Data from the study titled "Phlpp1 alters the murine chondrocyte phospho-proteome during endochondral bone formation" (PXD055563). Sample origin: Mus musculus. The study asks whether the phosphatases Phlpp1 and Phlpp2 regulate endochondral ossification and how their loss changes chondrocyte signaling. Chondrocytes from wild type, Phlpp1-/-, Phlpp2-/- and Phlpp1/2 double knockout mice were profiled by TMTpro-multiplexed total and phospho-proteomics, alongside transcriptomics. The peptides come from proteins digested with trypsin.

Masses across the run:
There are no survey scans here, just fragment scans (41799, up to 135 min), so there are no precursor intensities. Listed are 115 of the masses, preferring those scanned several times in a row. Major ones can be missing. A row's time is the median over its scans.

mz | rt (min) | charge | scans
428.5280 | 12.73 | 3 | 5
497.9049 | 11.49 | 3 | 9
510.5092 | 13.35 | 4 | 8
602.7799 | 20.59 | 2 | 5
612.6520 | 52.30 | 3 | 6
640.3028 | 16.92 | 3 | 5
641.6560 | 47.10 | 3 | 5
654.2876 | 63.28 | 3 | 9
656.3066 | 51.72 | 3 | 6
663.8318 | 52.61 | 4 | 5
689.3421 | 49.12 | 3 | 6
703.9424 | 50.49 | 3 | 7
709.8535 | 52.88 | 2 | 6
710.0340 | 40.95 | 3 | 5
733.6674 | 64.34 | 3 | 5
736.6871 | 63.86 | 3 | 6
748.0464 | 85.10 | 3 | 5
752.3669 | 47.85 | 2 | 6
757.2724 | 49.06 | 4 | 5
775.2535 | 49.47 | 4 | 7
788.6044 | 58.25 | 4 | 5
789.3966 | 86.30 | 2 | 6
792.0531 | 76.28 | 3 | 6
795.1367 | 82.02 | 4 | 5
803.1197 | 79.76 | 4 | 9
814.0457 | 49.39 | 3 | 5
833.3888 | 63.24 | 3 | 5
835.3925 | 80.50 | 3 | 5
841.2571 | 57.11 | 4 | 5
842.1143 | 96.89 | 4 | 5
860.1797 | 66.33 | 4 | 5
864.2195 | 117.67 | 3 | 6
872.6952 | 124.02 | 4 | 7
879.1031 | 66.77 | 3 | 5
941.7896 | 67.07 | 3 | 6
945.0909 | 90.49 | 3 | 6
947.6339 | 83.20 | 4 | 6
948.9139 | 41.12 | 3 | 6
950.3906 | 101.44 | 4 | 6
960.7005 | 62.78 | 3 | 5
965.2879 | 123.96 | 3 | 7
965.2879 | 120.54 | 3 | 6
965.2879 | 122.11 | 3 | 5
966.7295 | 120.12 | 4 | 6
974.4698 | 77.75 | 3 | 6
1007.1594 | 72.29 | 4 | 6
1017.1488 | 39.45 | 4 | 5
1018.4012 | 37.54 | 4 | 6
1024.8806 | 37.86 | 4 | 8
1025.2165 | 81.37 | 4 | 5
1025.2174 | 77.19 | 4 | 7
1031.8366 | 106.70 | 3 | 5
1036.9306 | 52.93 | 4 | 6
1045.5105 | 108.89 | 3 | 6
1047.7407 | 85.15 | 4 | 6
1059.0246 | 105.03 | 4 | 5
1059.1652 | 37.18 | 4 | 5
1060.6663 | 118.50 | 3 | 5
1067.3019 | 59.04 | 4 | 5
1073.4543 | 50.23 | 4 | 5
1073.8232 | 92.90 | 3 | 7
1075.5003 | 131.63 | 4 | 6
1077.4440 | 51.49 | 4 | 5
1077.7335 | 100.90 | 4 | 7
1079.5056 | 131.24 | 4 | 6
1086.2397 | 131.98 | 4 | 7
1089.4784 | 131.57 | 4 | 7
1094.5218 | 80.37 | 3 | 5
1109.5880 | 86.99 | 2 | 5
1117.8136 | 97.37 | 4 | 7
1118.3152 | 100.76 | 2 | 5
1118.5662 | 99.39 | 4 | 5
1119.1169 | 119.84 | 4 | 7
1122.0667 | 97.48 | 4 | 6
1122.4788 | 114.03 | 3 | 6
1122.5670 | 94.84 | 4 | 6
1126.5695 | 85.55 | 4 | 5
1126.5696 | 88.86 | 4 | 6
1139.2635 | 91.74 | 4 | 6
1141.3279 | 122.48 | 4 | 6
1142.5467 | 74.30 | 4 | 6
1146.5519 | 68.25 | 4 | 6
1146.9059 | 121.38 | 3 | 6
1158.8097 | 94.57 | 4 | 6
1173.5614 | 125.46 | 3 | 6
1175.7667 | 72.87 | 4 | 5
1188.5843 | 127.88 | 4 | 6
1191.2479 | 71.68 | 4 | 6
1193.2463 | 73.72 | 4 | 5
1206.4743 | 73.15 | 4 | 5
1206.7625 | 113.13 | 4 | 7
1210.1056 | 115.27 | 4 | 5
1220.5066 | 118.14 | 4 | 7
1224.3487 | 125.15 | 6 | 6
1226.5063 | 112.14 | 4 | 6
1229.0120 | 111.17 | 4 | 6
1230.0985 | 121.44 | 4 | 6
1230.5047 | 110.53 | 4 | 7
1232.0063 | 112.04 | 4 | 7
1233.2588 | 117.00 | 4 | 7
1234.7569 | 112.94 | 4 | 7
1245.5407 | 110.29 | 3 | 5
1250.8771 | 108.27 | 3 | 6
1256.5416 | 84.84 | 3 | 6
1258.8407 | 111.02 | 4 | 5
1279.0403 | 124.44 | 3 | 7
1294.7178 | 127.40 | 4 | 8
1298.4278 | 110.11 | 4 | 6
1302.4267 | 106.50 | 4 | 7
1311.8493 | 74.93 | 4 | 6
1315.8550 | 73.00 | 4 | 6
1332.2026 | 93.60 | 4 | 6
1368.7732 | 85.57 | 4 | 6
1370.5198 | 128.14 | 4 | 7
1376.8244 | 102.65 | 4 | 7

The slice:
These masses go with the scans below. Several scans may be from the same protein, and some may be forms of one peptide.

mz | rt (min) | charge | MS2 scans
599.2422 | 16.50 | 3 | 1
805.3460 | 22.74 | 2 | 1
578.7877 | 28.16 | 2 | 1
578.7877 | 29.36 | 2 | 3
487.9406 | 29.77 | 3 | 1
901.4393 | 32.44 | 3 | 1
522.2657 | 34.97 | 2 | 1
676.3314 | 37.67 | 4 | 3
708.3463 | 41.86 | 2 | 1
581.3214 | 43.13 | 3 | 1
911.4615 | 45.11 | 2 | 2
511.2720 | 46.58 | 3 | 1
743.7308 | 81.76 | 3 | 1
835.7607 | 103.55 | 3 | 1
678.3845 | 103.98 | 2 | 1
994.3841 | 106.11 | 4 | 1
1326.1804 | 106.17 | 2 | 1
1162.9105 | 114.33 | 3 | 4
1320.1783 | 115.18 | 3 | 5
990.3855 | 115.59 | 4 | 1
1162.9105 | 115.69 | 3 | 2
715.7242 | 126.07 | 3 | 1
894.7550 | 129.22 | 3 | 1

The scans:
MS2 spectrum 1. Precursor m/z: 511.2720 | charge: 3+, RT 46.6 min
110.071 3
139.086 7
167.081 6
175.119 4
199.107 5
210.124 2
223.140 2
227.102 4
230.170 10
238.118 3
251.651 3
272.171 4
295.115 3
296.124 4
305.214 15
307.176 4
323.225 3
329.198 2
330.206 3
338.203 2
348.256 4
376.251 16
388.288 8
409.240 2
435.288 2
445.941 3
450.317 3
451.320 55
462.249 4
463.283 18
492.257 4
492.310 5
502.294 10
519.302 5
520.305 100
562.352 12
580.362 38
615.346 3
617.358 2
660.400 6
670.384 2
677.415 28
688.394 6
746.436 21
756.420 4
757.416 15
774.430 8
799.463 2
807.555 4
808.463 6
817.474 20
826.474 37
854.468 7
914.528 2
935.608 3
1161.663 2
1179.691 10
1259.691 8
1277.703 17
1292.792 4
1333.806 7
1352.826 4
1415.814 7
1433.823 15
Identified fragments:
y1 +K(+304.21): 451.320
y2 +E: 580.362
y3 +P: 677.415
b1 +(+304.21)-A: 376.251
b2 +S: 463.283
b3 +G: 520.305
b4 +P: 617.358
b5 +A: 688.394
y2-H2O: 562.352
y3-H2O 2+: 330.206
y4-H3PO4: 746.436
y5-H3PO4: 817.474
y5-H3PO4 2+: 409.240
y6-H3PO4: 914.528
b3-H2O: 502.294
b5-H2O: 670.384
b6-H3PO4: 757.416
b7-H3PO4: 854.468
a1: 348.256
a2: 435.288
a3: 492.310
a5: 660.400
int PE-CO: 199.107
int PE: 227.102
whole tag: 305.214
First choice: (+304.21)-ASGPAS(+79.97)PEK(+304.21)
Posterior probability: 99%
Could also be: none in contention

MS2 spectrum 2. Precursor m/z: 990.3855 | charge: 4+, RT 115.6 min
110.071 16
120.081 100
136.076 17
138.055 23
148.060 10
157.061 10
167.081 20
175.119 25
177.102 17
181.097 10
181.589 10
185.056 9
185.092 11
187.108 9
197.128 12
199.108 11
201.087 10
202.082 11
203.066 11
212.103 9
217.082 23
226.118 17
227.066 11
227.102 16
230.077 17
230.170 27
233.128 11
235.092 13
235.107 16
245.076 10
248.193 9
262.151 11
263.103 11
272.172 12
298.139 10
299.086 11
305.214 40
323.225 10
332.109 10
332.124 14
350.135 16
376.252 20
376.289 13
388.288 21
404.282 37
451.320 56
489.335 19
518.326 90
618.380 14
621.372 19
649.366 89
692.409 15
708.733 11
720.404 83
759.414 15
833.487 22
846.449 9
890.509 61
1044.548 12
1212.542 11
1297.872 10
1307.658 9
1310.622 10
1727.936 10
Identified fragments:
y1 +E: 148.060
y2 +S: 235.092
b1 +(+304.21)-V: 404.282
b2 +N: 518.326
b3 +M: 649.366
b4 +A: 720.404
b5 +L: 833.487
b6 +G: 890.509
y2-H2O: 217.082
y3-NH3: 332.109
a1: 376.289
a3: 621.372
a4: 692.409
int AE: 201.087
int NS: 202.082
int ND: 230.077
int DF-CO: 235.107
int DF: 263.103
imm(H): 110.071
imm(F): 120.081
whole tag: 305.214
First choice: (+304.21)-VNMALGFS(+79.97)DFDLSEGDDDDHDGDDAENDVDNSE
Posterior probability: 65%
Could also be: (+304.21)-VNMALGFSDFDLS(+79.97)EGDDDDHDGDDAENDVDNSE, 20%

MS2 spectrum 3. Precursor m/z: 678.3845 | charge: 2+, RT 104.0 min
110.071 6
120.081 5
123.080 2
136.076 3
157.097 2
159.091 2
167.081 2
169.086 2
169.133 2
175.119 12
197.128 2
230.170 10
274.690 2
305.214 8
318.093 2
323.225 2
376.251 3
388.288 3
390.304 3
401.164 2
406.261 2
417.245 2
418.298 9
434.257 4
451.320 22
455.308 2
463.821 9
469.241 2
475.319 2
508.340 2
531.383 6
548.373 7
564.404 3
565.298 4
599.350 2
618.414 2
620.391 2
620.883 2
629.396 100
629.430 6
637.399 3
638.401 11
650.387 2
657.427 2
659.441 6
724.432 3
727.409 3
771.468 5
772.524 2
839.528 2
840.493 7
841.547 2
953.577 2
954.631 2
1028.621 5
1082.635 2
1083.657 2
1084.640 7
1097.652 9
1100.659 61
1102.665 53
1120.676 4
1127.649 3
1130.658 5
Identified fragments:
y1 +R: 175.119
y3 +LE: 417.245
b1 +(+304.21)-L: 418.298
b2 +L: 531.383
b3 +Q: 659.441
b4 +L: 772.524
y5-H3PO4: 599.350
y6-H3PO4: 727.409
y7-H3PO4: 840.493
b5-H3PO4: 841.547
b6-H3PO4: 954.631
a1: 390.304
precursor-H3PO4 2+: 629.396
whole tag: 305.214
First choice: (+304.21)-LLQLS(+79.97)LER
Posterior probability: 99%
Could also be: none in contention

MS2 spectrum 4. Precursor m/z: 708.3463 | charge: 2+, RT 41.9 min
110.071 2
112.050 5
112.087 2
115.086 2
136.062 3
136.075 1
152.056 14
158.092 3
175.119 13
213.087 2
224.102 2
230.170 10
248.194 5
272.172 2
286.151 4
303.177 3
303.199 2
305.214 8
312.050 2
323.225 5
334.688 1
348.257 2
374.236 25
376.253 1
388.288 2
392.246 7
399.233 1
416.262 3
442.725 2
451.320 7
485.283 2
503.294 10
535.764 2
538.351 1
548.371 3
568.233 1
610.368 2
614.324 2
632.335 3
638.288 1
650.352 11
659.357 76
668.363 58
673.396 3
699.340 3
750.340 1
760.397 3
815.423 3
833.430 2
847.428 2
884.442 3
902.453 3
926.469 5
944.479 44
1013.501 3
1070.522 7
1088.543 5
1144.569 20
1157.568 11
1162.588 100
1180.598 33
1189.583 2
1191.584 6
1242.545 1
Identified fragments:
y1 +R: 175.119
y3 +GA: 303.177
y4 +I: 416.262
y5 +S: 503.294
y6 +E: 632.335
y7 +Q: 760.397
y8 +S: 847.428
y9 +P: 944.479
y1-NH3: 158.092
y3-NH3: 286.151
y4-NH3: 399.233
y5-H2O: 485.283
y6-H2O: 614.324
y9-H2O: 926.469
b3-H2O: 638.288
b5-H3PO4: 815.423
b6-H3PO4: 902.453
precursor-H3PO4 2+: 659.357
precursor-H2O 2+: 699.340
imm(R-NH3): 112.087
whole tag: 305.214
First choice: (+304.21)-S(+79.97)PSQESIGAR
Posterior probability: 99%
Could also be: none in contention

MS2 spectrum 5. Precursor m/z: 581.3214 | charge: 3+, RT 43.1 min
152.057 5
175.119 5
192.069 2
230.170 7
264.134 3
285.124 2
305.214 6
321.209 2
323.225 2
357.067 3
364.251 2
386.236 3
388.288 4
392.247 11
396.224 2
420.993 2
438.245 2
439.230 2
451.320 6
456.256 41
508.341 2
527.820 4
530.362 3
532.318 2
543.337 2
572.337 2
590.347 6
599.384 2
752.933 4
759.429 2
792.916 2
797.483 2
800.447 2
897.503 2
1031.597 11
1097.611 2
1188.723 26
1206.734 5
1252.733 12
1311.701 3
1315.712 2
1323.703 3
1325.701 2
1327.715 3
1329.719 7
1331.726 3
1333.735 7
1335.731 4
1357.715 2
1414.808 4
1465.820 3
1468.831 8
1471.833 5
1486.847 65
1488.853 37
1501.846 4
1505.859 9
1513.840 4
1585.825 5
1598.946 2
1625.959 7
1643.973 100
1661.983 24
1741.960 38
Identified fragments:
y1 +R: 175.119
y4 +PPS: 456.256
b1 +(+304.21)-S: 392.247
b3 +PT: 590.347
y4-H2O: 438.245
y4-NH3: 439.230
y7-H3PO4 2+: 527.820
y9-H3PO4: 1252.733
b3-H2O: 572.337
b6-H3PO4: 1188.723
a1: 364.251
precursor: 1741.960
whole tag: 305.214
First choice: (+304.21)-SPTPK(+304.21)S(+79.97)PPSR
Posterior probability: 90%
Could also be: none in contention

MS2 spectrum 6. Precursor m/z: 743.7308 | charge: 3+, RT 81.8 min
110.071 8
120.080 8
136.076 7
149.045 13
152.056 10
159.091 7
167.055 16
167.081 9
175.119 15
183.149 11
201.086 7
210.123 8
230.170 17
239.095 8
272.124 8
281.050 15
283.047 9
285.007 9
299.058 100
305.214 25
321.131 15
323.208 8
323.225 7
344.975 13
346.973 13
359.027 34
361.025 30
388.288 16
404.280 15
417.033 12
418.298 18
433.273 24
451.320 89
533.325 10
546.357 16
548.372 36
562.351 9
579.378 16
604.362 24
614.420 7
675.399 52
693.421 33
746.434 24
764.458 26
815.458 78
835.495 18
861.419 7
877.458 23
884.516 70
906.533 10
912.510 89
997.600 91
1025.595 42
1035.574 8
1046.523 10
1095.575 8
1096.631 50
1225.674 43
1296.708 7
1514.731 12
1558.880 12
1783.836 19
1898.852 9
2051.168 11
Identified fragments:
y1 +K(+304.21): 451.320
y2 +Q: 579.378
y3 +N: 693.421
y4 +A: 764.458
y5 +A: 835.495
y6 +A: 906.533
y7 +E: 1035.574
b1 +(+304.21)-V: 404.280
b2 +E: 533.325
b3 +A: 604.362
b4 +A: 675.399
b5 +A: 746.434
y2-NH3: 562.351
b6-H3PO4: 815.458
b7-H3PO4: 912.510
b8-H3PO4: 1025.595
b9-H3PO4: 1096.631
b10-H3PO4: 1225.674
b11-H3PO4: 1296.708
int EA: 201.086
int EAA: 272.124
whole tag: 305.214
First choice: (+304.21)-VEAAAS(+79.97)PIAEAAANQK(+304.21)
Posterior probability: 99%
Could also be: none in contention

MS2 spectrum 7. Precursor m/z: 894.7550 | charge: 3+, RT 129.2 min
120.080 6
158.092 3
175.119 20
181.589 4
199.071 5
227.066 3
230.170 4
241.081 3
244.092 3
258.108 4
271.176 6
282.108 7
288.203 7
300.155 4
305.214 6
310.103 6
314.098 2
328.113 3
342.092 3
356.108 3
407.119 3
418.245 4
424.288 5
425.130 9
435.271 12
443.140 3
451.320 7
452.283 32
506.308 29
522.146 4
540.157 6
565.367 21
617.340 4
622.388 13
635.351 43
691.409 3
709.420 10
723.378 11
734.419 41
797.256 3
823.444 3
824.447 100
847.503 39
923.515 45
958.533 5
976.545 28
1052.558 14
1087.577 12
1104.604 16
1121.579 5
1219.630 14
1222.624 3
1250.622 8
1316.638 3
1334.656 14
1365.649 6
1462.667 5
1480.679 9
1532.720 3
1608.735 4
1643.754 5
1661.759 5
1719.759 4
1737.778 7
Identified fragments:
y1 +R: 175.119
y2 +L: 288.203
y3 +F: 435.271
y4 +A: 506.308
y5 +E: 635.351
y6 +V: 734.419
y7 +L: 847.503
y8 +E: 976.545
y9 +Q: 1104.604
y10 +D: 1219.630
y11 +D: 1334.656
b1 +(+304.21)-F: 452.283
b2 +L: 565.367
b3 +G: 622.388
b4 +S: 709.420
b5 +D: 824.447
b6 +V: 923.515
b7 +E: 1052.558
y1-NH3: 158.092
y2-NH3: 271.176
y3-NH3: 418.245
y5-H2O: 617.340
y8-H2O: 958.533
y9-NH3: 1087.577
y11-H2O: 1316.638
y13-H3PO4: 1532.720
y14-H3PO4: 1661.759
b4-H2O: 691.409
b8-H3PO4: 1121.579
b9-H3PO4: 1250.622
b10-H3PO4: 1365.649
b11-H3PO4: 1480.679
b12-H3PO4: 1608.735
b13-H3PO4: 1737.778
a1: 424.288
int DQ: 244.092
int QE: 258.108
int VEA: 300.155
imm(F): 120.080
whole tag: 305.214
First choice: (+304.21)-FLGSDVES(+79.97)EDDQELVEAFLR
Posterior probability: 99%
Could also be: none in contention

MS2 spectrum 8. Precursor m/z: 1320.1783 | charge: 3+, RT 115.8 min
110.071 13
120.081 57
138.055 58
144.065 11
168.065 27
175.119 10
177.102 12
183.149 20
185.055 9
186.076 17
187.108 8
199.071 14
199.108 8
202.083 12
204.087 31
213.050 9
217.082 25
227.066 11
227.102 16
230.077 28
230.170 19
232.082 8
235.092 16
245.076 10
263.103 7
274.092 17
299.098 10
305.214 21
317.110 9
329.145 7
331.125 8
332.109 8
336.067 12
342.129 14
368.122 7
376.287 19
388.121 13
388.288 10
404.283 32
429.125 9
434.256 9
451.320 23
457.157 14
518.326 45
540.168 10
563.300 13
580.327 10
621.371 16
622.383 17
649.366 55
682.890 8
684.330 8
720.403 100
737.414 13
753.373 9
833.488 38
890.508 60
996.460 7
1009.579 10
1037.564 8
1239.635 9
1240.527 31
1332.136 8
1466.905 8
Identified fragments:
y2 +SE: 235.092
b1 +(+304.21)-V: 404.283
b2 +N: 518.326
b3 +M: 649.366
b4 +A: 720.403
b5 +L: 833.488
b6 +G: 890.508
b9 +FSD: 1239.635
y2-H2O: 217.082
y3-H2O: 331.125
y3-NH3: 332.109
a1: 376.287
a3: 621.371
int NS: 202.083
int ND: 230.077
int DF: 263.103
int DNS-H2O: 299.098
int DNS: 317.110
int NDV: 329.145
int DDH: 368.122
imm(H): 110.071
imm(F): 120.081
whole tag: 305.214
First choice: (+304.21)-VNMALGFSDFDLS(+79.97)EGDDDDHDGDDAENDVDNSE
Posterior probability: 75%
Could also be: (+304.21)-VNMALGFS(+79.97)DFDLSEGDDDDHDGDDAENDVDNSE, 10%

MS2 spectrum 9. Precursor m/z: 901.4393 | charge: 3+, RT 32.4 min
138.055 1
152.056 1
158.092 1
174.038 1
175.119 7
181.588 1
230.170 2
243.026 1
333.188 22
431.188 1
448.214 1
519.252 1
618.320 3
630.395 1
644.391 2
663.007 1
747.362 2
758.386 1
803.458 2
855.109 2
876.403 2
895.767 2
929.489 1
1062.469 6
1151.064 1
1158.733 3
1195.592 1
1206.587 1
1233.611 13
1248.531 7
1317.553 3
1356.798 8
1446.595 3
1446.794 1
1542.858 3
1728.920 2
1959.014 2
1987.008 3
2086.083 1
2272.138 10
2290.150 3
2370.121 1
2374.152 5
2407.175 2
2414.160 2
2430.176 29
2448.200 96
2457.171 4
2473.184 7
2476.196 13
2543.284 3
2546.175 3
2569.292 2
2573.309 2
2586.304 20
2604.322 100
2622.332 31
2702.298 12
Identified fragments:
y1 +R: 175.119
y3 +SA: 333.188
y4 +D: 448.214
y5 +A: 519.252
y6 +V: 618.320
y7 +E: 747.362
y8 +E: 876.403
y10 +GE: 1062.469
y12 +GE: 1248.531
b4: 1158.733
b5 2+ +E: 644.391
b15: 2370.121
b16 +S: 2457.171
y1-NH3: 158.092
y4-NH3: 431.188
y13-H3PO4: 1317.553
y14-H3PO4: 1446.595
b6-H3PO4: 1356.798
b8-H3PO4: 1542.858
b10-H3PO4: 1728.920
b11-H3PO4 2+: 929.489
b12-H3PO4: 1987.008
b13-H3PO4: 2086.083
b15-H3PO4: 2272.138
precursor-NH3 3+: 895.767
precursor: 2702.298
First choice: (+304.21)-K(+304.21)QHRES(+79.97)GEGEEEVADSAR
Posterior probability: 99%
Could also be: none in contention

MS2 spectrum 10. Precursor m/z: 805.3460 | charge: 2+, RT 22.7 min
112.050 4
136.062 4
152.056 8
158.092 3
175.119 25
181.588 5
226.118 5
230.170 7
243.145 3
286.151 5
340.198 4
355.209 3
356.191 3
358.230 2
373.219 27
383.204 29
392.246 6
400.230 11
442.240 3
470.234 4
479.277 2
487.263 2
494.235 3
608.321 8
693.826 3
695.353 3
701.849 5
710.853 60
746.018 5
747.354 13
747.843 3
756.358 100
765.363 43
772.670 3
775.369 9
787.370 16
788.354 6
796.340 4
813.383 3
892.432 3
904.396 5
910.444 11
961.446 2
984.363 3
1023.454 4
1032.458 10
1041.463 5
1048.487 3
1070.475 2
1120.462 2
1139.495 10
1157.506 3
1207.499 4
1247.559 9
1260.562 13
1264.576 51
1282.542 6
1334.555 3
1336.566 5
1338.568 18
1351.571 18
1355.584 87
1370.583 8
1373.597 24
Identified fragments:
y1 +R: 175.119
y3 +PT: 373.219
b1 +(+304.21)-S: 392.246
b2 +S: 479.277
b3 +E: 608.321
b4 +S: 695.353
b6 +TN: 910.444
b7 +C(+57.02): 1070.475
y1-NH3: 158.092
y3-H2O: 355.209
y3-NH3: 356.191
y4-H3PO4: 442.240
y8-H3PO4: 904.396
y8-H2O: 984.363
y10-H3PO4: 1120.462
b6-H2O: 892.432
b8-H3PO4: 1139.495
precursor-H3PO4 2+: 756.358
precursor-H2O 2+: 796.340
First choice: (+304.21)-SSESTNC(+57.02)S(+79.97)PTR
Posterior probability: 99%
Could also be: none in contention

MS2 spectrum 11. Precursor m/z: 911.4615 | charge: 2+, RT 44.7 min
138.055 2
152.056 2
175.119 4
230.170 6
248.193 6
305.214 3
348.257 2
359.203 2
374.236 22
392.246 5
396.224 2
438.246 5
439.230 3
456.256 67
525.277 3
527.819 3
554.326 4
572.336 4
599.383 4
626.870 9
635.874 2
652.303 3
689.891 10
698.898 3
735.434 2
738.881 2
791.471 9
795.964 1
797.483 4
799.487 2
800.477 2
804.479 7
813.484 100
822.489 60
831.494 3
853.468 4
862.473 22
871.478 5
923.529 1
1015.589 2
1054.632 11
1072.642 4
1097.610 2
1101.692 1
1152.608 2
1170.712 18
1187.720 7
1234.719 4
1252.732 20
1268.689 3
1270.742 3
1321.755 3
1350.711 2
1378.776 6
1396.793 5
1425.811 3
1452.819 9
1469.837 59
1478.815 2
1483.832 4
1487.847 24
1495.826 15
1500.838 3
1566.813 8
Identified fragments:
y1 +R: 175.119
y3 +PS: 359.203
y4 +P: 456.256
y7 +PK(+304.21)S(+79.97): 1152.608
y9 +PT: 1350.711
y4-H2O: 438.246
y4-NH3: 439.230
y5-H3PO4: 525.277
y7-H3PO4: 1054.632
y7-H3PO4 2+: 527.819
y9-H3PO4: 1252.732
y9-H3PO4 2+: 626.870
b3-H3PO4: 572.336
b3-H2O: 652.303
b5-H3PO4: 1101.692
b6-H3PO4: 1268.689
precursor-H3PO4 2+: 862.473
whole tag: 305.214
First choice: (+304.21)-S(+79.97)PTPK(+304.21)S(+79.97)PPSR
Posterior probability: 99%
Could also be: none in contention

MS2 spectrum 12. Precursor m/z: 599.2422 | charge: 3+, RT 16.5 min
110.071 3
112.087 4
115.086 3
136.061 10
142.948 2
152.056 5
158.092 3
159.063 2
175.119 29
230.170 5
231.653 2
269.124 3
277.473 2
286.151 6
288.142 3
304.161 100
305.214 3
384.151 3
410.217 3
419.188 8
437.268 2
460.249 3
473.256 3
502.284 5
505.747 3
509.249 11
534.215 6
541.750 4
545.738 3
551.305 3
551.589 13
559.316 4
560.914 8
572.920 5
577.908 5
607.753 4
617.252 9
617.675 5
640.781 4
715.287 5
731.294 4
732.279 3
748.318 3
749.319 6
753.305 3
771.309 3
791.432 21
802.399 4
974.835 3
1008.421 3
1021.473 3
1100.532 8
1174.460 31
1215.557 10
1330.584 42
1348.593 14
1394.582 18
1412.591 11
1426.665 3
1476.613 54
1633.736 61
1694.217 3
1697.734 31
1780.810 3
Identified fragments:
y1 +R: 175.119
y2 +E: 304.161
y3 +D: 419.188
y4 +D: 534.215
b4 2+: 410.217
y1-NH3: 158.092
y2-H2O: 286.151
y5-H3PO4: 617.252
y6-H3PO4: 732.279
b2-NH3: 559.316
b4-NH3: 802.399
b9-H3PO4: 1394.582
precursor-CH4SO 3+: 577.908
imm(R-NH3): 112.087
whole tag: 305.214
First choice: (+304.21)-DRENM(+15.99)DT(+79.97)DDER
Posterior probability: 99%
Could also be: none in contention

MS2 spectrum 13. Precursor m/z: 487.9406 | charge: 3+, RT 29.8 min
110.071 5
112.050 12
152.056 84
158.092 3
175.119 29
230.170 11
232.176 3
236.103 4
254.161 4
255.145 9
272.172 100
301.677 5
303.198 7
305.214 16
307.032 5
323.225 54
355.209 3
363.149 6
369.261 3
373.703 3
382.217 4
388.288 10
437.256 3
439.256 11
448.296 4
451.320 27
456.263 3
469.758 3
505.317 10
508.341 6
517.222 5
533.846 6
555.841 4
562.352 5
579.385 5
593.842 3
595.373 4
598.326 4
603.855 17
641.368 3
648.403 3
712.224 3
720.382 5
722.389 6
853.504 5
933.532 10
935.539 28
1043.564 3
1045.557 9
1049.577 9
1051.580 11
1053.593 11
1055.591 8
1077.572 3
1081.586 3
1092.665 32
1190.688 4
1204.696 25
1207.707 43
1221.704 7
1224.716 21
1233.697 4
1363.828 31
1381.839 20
Identified fragments:
y1 +R: 175.119
y2 +P: 272.172
y6 2+: 363.149
b1 2+ +(+304.21)-K(+304.21): 369.261
b3 2+ +AS: 448.296
b4 2+ +N: 505.317
y1-NH3: 158.092
y2-H2O: 254.161
y2-NH3: 255.145
y3-H3PO4: 355.209
b5-H3PO4: 1092.665
whole tag: 305.214
First choice: (+304.21)-K(+304.21)ASNT(+79.97)PR
Posterior probability: 99%
Could also be: none in contention

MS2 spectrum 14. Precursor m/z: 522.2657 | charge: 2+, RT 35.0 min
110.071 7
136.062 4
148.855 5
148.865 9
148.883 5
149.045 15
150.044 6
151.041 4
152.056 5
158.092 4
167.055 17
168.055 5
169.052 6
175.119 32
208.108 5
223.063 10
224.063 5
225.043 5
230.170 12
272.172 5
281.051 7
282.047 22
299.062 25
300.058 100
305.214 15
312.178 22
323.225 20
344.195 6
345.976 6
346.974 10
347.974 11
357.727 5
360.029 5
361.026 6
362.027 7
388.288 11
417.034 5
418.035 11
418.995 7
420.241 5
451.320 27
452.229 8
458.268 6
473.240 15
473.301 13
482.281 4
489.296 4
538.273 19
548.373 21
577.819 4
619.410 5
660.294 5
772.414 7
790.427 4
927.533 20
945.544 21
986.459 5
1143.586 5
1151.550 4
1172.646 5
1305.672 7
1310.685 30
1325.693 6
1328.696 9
Identified fragments: no ion series assigned
First choice: not identified

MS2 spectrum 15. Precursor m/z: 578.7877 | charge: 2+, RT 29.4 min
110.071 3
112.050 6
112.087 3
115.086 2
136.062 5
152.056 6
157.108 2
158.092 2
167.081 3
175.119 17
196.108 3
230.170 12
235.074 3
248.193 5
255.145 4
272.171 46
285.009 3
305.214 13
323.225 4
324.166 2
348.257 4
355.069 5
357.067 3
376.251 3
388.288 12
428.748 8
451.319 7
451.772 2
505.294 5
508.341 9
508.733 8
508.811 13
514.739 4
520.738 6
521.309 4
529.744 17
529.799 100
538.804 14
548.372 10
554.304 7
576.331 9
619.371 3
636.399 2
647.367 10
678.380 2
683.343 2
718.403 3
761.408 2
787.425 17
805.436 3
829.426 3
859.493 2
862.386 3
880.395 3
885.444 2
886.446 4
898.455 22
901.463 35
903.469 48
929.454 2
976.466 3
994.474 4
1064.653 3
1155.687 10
Identified fragments:
y1 +R: 175.119
y2 +P: 272.171
b1 +(+304.21)-A: 376.251
b2 +E: 505.294
b3 +A: 576.331
b4 +A: 647.367
b5 +A: 718.403
y1-H2O: 157.108
y1-NH3: 158.092
y2-NH3: 255.145
y6-H3PO4: 554.304
y7-H3PO4: 683.343
b6-H3PO4: 787.425
a1: 348.257
a4: 619.371
precursor-H3PO4 2+: 529.799
imm(R-NH3): 112.087
whole tag: 305.214
First choice: (+304.21)-AEAAAS(+79.97)PR
Posterior probability: 99%
Could also be: none in contention

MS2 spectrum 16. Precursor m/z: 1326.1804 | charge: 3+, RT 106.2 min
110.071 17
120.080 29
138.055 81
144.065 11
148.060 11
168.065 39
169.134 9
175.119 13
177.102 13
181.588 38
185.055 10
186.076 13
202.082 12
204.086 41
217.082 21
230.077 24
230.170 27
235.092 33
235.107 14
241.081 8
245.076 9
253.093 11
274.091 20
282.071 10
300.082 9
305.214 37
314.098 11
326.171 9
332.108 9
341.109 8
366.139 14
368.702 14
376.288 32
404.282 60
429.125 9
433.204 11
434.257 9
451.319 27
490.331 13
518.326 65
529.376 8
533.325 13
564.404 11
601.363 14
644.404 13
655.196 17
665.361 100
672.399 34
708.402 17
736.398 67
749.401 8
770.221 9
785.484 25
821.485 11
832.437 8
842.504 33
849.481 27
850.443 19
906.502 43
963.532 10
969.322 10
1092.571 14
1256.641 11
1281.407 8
Identified fragments:
y1 +E: 148.060
y2 +S: 235.092
b1 +(+304.21)-V: 404.282
b2 +N: 518.326
b3 +M(+15.99): 665.361
b4 +A: 736.398
b5 +L: 849.481
b6 +G: 906.502
y2-H2O: 217.082
y3-NH3: 332.108
b3-CH4SO: 601.363
b4-CH4SO: 672.399
b5-CH4SO: 785.484
b6-CH4SO: 842.504
a1: 376.288
a2: 490.331
a4: 708.402
a5: 821.485
imm(H): 110.071
imm(F): 120.080
whole tag: 305.214
First choice: (+304.21)-VNM(+15.99)ALGFS(+79.97)DFDLSEGDDDDHDGDDAENDVDNSE picked at isotope +2
Posterior probability: 75%
Could also be: (+304.21)-VNM(+15.99)ALGFSDFDLS(+79.97)EGDDDDHDGDDAENDVDNSE picked at isotope +2, 15%

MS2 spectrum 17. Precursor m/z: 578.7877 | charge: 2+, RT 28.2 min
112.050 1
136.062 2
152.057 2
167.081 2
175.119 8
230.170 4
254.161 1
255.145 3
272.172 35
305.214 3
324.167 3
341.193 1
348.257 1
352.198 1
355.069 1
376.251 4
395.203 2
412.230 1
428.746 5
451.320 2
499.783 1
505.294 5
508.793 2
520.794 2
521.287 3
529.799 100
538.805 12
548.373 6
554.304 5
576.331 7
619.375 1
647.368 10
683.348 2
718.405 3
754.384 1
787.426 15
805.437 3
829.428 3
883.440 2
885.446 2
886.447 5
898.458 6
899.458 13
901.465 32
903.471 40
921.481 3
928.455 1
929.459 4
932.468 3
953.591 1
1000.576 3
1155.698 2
Same precursor as scan 15. Recurring here: scan 15's b1, b2, b3, b4, b5, y1 and y2.
Identified fragments:
y1 +R: 175.119
y2 +P: 272.172
b1 +(+304.21)-A: 376.251
b2 +E: 505.294
b3 +A: 576.331
b4 +A: 647.368
b5 +A: 718.405
y2-H2O: 254.161
y2-NH3: 255.145
y3-H3PO4: 341.193
y4-H3PO4: 412.230
y6-H3PO4: 554.304
y7-H3PO4: 683.348
b6-H3PO4: 787.426
a1: 348.257
a4: 619.375
precursor-H3PO4 2+: 529.799
whole tag: 305.214
First choice: (+304.21)-AEAAAS(+79.97)PR
Posterior probability: 99%
Could also be: none in contention

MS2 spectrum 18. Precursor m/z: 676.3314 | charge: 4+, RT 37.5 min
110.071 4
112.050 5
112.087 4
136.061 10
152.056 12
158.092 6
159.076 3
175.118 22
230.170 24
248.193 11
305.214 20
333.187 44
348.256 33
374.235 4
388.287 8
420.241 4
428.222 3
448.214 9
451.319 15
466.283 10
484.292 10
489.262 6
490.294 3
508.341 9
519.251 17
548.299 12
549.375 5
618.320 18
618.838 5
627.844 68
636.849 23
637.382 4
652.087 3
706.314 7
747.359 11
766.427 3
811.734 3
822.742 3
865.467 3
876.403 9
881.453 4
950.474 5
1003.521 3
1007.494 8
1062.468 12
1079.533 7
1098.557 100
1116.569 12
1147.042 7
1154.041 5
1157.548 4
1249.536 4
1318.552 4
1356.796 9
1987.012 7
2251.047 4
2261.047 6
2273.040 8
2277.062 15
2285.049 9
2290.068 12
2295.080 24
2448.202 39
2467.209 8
The same neutral mass as scan 9, in a different charge state, but 5 min later. Recurring here: that scan's y1, y3, y4, y5, y6, y7, y8 and y10.
Identified fragments:
y1 +R: 175.118
y3 +SA: 333.187
y4 +D: 448.214
y5 +A: 519.251
y6 +V: 618.320
y7 +E: 747.359
y8 +E: 876.403
y10 +GE: 1062.468
y1-NH3: 158.092
b6-H3PO4: 1356.796
b12-H3PO4: 1987.012
imm(H): 110.071
imm(R-NH3): 112.087
whole tag: 305.214
First choice: (+304.21)-K(+304.21)QHRES(+79.97)GEGEEEVADSAR
Posterior probability: 99%
Could also be: none in contention

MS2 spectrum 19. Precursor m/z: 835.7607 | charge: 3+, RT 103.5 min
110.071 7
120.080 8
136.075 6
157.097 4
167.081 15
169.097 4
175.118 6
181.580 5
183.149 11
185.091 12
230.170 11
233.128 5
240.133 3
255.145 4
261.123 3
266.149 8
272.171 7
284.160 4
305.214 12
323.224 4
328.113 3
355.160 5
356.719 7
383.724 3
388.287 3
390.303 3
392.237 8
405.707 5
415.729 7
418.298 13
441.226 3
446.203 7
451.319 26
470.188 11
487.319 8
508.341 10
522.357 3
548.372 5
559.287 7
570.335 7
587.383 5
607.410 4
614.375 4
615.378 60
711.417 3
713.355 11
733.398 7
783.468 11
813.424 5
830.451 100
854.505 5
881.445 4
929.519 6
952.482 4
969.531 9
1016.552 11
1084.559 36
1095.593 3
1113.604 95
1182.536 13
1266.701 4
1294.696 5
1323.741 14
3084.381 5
Identified fragments:
y1 +R: 175.118
y2 +P: 272.171
y5 +GQL: 570.335
y6 +Y: 733.398
y7 +P: 830.451
y7 2+: 415.729
y8 +V: 929.519
y9 +S: 1016.552
y10 +P: 1113.604
y12 +PL: 1323.741
b1 +(+304.21)-I: 418.298
b3 +S(+79.97)Q: 713.355
b5 +PA: 881.445
b6 +A: 952.482
b8 +DD: 1182.536
y2-NH3: 255.145
y7-NH3: 813.424
y10-H2O: 1095.593
b2-H3PO4: 487.319
b3-H3PO4: 615.378
b5-H3PO4: 783.468
b6-H3PO4: 854.505
b7-H3PO4: 969.531
b8-H3PO4: 1084.559
b10-H3PO4: 1294.696
a1: 390.303
int PS-CO: 157.097
int PS-H2O: 167.081
int PA: 169.097
int PS: 185.091
int PY-CO: 233.128
int PAA: 240.133
int PY: 261.123
int PSV-H2O: 266.149
int PSV: 284.160
int DDP: 328.113
int PAAD: 355.160
int PYGQ: 446.203
int PAADD: 470.188
int PYGQL: 559.287
imm(Y): 136.075
whole tag: 305.214
First choice: (+304.21)-IS(+79.97)QPAADDPLPSVPYGQLPR
Posterior probability: 99%
Could also be: none in contention

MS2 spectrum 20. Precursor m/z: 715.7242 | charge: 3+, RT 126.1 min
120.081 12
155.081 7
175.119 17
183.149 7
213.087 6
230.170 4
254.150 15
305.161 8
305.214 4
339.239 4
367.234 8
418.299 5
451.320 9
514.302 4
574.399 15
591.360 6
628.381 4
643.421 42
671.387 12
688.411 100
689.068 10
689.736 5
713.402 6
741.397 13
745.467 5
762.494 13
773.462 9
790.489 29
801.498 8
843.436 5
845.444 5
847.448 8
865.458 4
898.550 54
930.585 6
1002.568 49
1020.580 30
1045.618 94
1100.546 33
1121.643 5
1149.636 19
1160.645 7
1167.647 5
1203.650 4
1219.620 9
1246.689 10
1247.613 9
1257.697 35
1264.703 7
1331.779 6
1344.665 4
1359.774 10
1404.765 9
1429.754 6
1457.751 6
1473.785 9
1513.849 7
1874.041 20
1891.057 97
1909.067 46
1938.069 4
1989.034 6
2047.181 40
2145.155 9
Identified fragments:
y1 +R: 175.119
y5: 591.360
y6 +P: 688.411
y7 +I: 801.498
y8 +P: 898.550
y9 +F: 1045.618
y10 +D: 1160.645
y11 +P: 1257.697
y12 +F: 1404.765
b1 +(+304.21)-I: 418.299
b2 +R: 574.399
b3 +S(+79.97): 741.397
b6 +FPD: 1100.546
b7 +F: 1247.613
b8 +P: 1344.665
b9 +I: 1457.751
y2-NH3: 305.161
y6-NH3: 671.387
y13-H3PO4: 1473.785
b3-H3PO4: 643.421
b4-H3PO4: 790.489
b6-H3PO4: 1002.568
b7-H3PO4: 1149.636
b8-H3PO4: 1246.689
b9-H3PO4: 1359.774
b11-H3PO4: 1513.849
a3: 713.402
a7: 1219.620
a9: 1429.754
precursor: 2145.155
int PG: 155.081
int PD: 213.087
int PGV: 254.150
int IPGV: 367.234
int PGVLF: 514.302
imm(F): 120.081
whole tag: 305.214
First choice: (+304.21)-IRS(+79.97)FPDFPIPGVLFR
Posterior probability: 99%
Could also be: none in contention

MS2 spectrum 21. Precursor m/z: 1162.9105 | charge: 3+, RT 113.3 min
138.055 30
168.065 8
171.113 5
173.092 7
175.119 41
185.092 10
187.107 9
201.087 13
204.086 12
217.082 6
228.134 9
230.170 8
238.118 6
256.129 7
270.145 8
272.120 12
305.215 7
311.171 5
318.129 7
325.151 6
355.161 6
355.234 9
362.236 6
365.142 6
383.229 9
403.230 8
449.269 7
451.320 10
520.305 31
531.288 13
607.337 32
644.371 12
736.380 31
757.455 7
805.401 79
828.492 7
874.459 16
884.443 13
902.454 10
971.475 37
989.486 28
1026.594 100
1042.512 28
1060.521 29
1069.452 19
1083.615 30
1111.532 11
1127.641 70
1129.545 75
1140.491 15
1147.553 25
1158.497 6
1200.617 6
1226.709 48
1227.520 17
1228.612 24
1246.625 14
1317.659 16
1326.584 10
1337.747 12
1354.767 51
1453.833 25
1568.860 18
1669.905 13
Identified fragments:
y1 +R: 175.119
y3 +LD: 403.230
y4 +Q: 531.288
y5 +L: 644.371
y6 +L: 757.455
y7 +A: 828.492
y9 +PT: 1026.594
y10 +T: 1127.641
y11 +V: 1226.709
y12 +Q: 1354.767
y13 +V: 1453.833
y14 +D: 1568.860
y15 +T: 1669.905
b1 +(+304.21)-G: 362.236
b2 +S: 449.269
b3 +A: 520.305
b4 +S: 607.337
b5 +E: 736.380
b9: 1158.497
y12-NH3: 1337.747
b6-H3PO4: 805.401
b7-H3PO4: 902.454
b8-H3PO4: 989.486
b8-H2O: 1069.452
b9-H3PO4: 1060.521
b9-H2O: 1140.491
b10-H3PO4: 1147.553
b10-H2O: 1227.520
b11-H3PO4: 1246.625
b11-H2O: 1326.584
b12-H3PO4: 1317.659
int VA: 171.113
int AT: 173.092
int PS: 185.092
int SV: 187.107
int AE: 201.087
int SE: 217.082
int VQ: 228.134
int PSA-H2O: 238.118
int PSA: 256.129
int PTA: 270.145
int TTD: 318.129
int LLQ: 355.234
int PTAL: 383.229
whole tag: 305.215
First choice: (+304.21)-GSASES(+79.97)PSASVAEATTTDVQVTPTALLQLDR
Posterior probability: 99%
Could also be: none in contention

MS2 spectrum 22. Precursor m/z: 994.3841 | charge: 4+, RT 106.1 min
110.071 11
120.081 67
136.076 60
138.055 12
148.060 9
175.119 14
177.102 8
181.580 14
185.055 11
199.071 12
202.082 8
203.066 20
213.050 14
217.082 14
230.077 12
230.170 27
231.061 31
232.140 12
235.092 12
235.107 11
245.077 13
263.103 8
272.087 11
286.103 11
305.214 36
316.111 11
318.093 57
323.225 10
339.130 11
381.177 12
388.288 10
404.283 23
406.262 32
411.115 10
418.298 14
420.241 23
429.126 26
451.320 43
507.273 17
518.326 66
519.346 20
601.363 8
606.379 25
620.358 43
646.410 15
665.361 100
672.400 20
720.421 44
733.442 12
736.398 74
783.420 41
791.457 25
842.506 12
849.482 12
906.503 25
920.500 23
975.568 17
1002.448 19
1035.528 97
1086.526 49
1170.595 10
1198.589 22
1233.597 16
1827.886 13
Identified fragments:
y1 +E: 148.060
y2 +S: 235.092
b1 +(+304.21)-V: 404.283
b2 +N: 518.326
b3 +M(+15.99): 665.361
b4 +A: 736.398
b5 +L: 849.482
b6 +G: 906.503
y2-H2O: 217.082
b3-CH4SO: 601.363
b4-CH4SO: 672.400
b6-CH4SO: 842.506
imm(H): 110.071
imm(F): 120.081
whole tag: 305.214
First choice: (+304.21)-VNM(+15.99)ALGFS(+79.97)DFDLSEGDDDDHDGDDAENDVDNSE
Posterior probability: 65%
Could also be: (+304.21)-VNM(+15.99)ALGFSDFDLS(+79.97)EGDDDDHDGDDAENDVDNSE, 15%; (+304.21)-VNM(+15.99)ALGFSDFDLSEGDDDDHDGDDAENDVDNS(+79.97)E, 5%

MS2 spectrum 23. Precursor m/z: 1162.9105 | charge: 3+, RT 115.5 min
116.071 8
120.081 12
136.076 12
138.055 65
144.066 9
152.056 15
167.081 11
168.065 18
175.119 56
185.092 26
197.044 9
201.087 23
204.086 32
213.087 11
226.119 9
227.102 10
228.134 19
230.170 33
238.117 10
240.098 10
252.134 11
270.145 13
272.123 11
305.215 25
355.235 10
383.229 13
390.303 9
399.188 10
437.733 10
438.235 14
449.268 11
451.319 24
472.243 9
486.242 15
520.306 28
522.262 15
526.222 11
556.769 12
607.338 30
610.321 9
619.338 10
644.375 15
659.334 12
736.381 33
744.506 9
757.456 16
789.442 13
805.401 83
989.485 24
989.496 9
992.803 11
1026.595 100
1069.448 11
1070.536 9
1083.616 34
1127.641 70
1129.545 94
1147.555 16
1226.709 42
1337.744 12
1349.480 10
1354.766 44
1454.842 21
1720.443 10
Same precursor as scan 21, but 2 min later. The peaks in common include that scan's b5, y1, y5, y6, y9, y10, y11 and y12.
Identified fragments:
y1 +R: 175.119
y5: 644.375
y6 +L: 757.456
y9 +PTA: 1026.595
y10 +T: 1127.641
y11 +V: 1226.709
y12 +Q: 1354.766
b2 +(+304.21)-GS: 449.268
b3 +A: 520.306
b4 +S: 607.338
b5 +E: 736.381
y12-NH3: 1337.744
b6-H3PO4: 805.401
b8-H3PO4: 989.485
b8-H2O: 1069.448
b10-H3PO4: 1147.555
int PS-H2O: 167.081
int PS: 185.092
int AE: 201.087
int VQ: 228.134
int PTA-H2O: 252.134
int PTA: 270.145
int AEA: 272.123
int LLQ: 355.235
int PTAL: 383.229
whole tag: 305.215
First choice: (+304.21)-GSASES(+79.97)PSASVAEATTTDVQVTPTALLQLDR
Posterior probability: 85%
Could also be: none in contention

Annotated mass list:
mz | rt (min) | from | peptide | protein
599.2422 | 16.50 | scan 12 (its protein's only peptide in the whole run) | (+304.21)-DRENM(+15.99)DT(+79.97)DDER | Nmd3 (rests on one peptide)
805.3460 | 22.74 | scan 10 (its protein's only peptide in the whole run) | (+304.21)-SSESTNC(+57.02)S(+79.97)PTR | Ash1l (rests on one peptide)
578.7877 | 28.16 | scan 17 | (+304.21)-AEAAAS(+79.97)PR | Ccdc8
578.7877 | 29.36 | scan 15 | (+304.21)-AEAAAS(+79.97)PR | Ccdc8
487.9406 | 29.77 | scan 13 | (+304.21)-K(+304.21)ASNT(+79.97)PR | Rsl1d1
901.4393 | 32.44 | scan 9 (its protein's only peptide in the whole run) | (+304.21)-K(+304.21)QHRES(+79.97)GEGEEEVADSAR | Lrrc47 (rests on one peptide)
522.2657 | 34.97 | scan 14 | unlabelled | -
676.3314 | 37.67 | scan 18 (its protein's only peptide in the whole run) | (+304.21)-K(+304.21)QHRES(+79.97)GEGEEEVADSAR | Lrrc47 (rests on one peptide)
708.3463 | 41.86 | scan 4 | (+304.21)-S(+79.97)PSQESIGAR | Caskin2
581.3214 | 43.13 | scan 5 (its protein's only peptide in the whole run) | (+304.21)-SPTPK(+304.21)S(+79.97)PPSR | Parva (rests on one peptide)
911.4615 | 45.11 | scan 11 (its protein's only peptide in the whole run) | (+304.21)-S(+79.97)PTPK(+304.21)S(+79.97)PPSR | Parva (rests on one peptide)
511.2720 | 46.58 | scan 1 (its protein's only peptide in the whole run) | (+304.21)-ASGPAS(+79.97)PEK(+304.21) | Tcof1 (rests on one peptide)
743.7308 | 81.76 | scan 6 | (+304.21)-VEAAAS(+79.97)PIAEAAANQK(+304.21) | Ccdc8
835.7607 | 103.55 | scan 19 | (+304.21)-IS(+79.97)QPAADDPLPSVPYGQLPR | Caskin2
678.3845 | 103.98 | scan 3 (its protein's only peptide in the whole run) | (+304.21)-LLQLS(+79.97)LER | Amotl2 (rests on one peptide)
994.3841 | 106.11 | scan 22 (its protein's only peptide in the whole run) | (+304.21)-VNM(+15.99)ALGFS(+79.97)DFDLSEGDDDDHDGDDAENDVDNSE (site uncertain) | Map3k20 (rests on one peptide)
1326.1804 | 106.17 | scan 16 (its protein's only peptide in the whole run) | (+304.21)-VNM(+15.99)ALGFS(+79.97)DFDLSEGDDDDHDGDDAENDVDNSE picked at isotope +2 (site uncertain) | Map3k20 (rests on one peptide)
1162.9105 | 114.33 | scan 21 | (+304.21)-GSASES(+79.97)PSASVAEATTTDVQVTPTALLQLDR | Rsl1d1
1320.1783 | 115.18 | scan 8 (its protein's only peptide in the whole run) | (+304.21)-VNMALGFSDFDLS(+79.97)EGDDDDHDGDDAENDVDNSE (site uncertain) | Map3k20 (rests on one peptide)
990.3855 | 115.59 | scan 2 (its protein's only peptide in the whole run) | (+304.21)-VNMALGFS(+79.97)DFDLSEGDDDDHDGDDAENDVDNSE (site uncertain) | Map3k20 (rests on one peptide)
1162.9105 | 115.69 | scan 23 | (+304.21)-GSASES(+79.97)PSASVAEATTTDVQVTPTALLQLDR | Rsl1d1
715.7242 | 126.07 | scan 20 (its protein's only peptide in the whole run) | (+304.21)-IRS(+79.97)FPDFPIPGVLFR | Aprt (rests on one peptide)
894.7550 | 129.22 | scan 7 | (+304.21)-FLGSDVES(+79.97)EDDQELVEAFLR | Ccdc8

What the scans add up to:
- Scans 4 and 19: 2 peptides of Caskin-2 (Caskin2, Q8VHK1). These scans cover residues 370-389 and 694-703 of its 1201 residues.
- Scans 6, 7, 15 and 17: 3 peptides of Coiled-coil domain-containing protein 8 homolog (Ccdc8, D3YZV8). These scans cover residues 139-158, 320-327 and 456-471 of its 685 residues.
- Scans 13, 21 and 23: 2 peptides of Ribosomal L1 domain-containing protein 1 (Rsl1d1, Q8BVY0). These scans cover residues 3-33 and 436-442 of its 452 residues.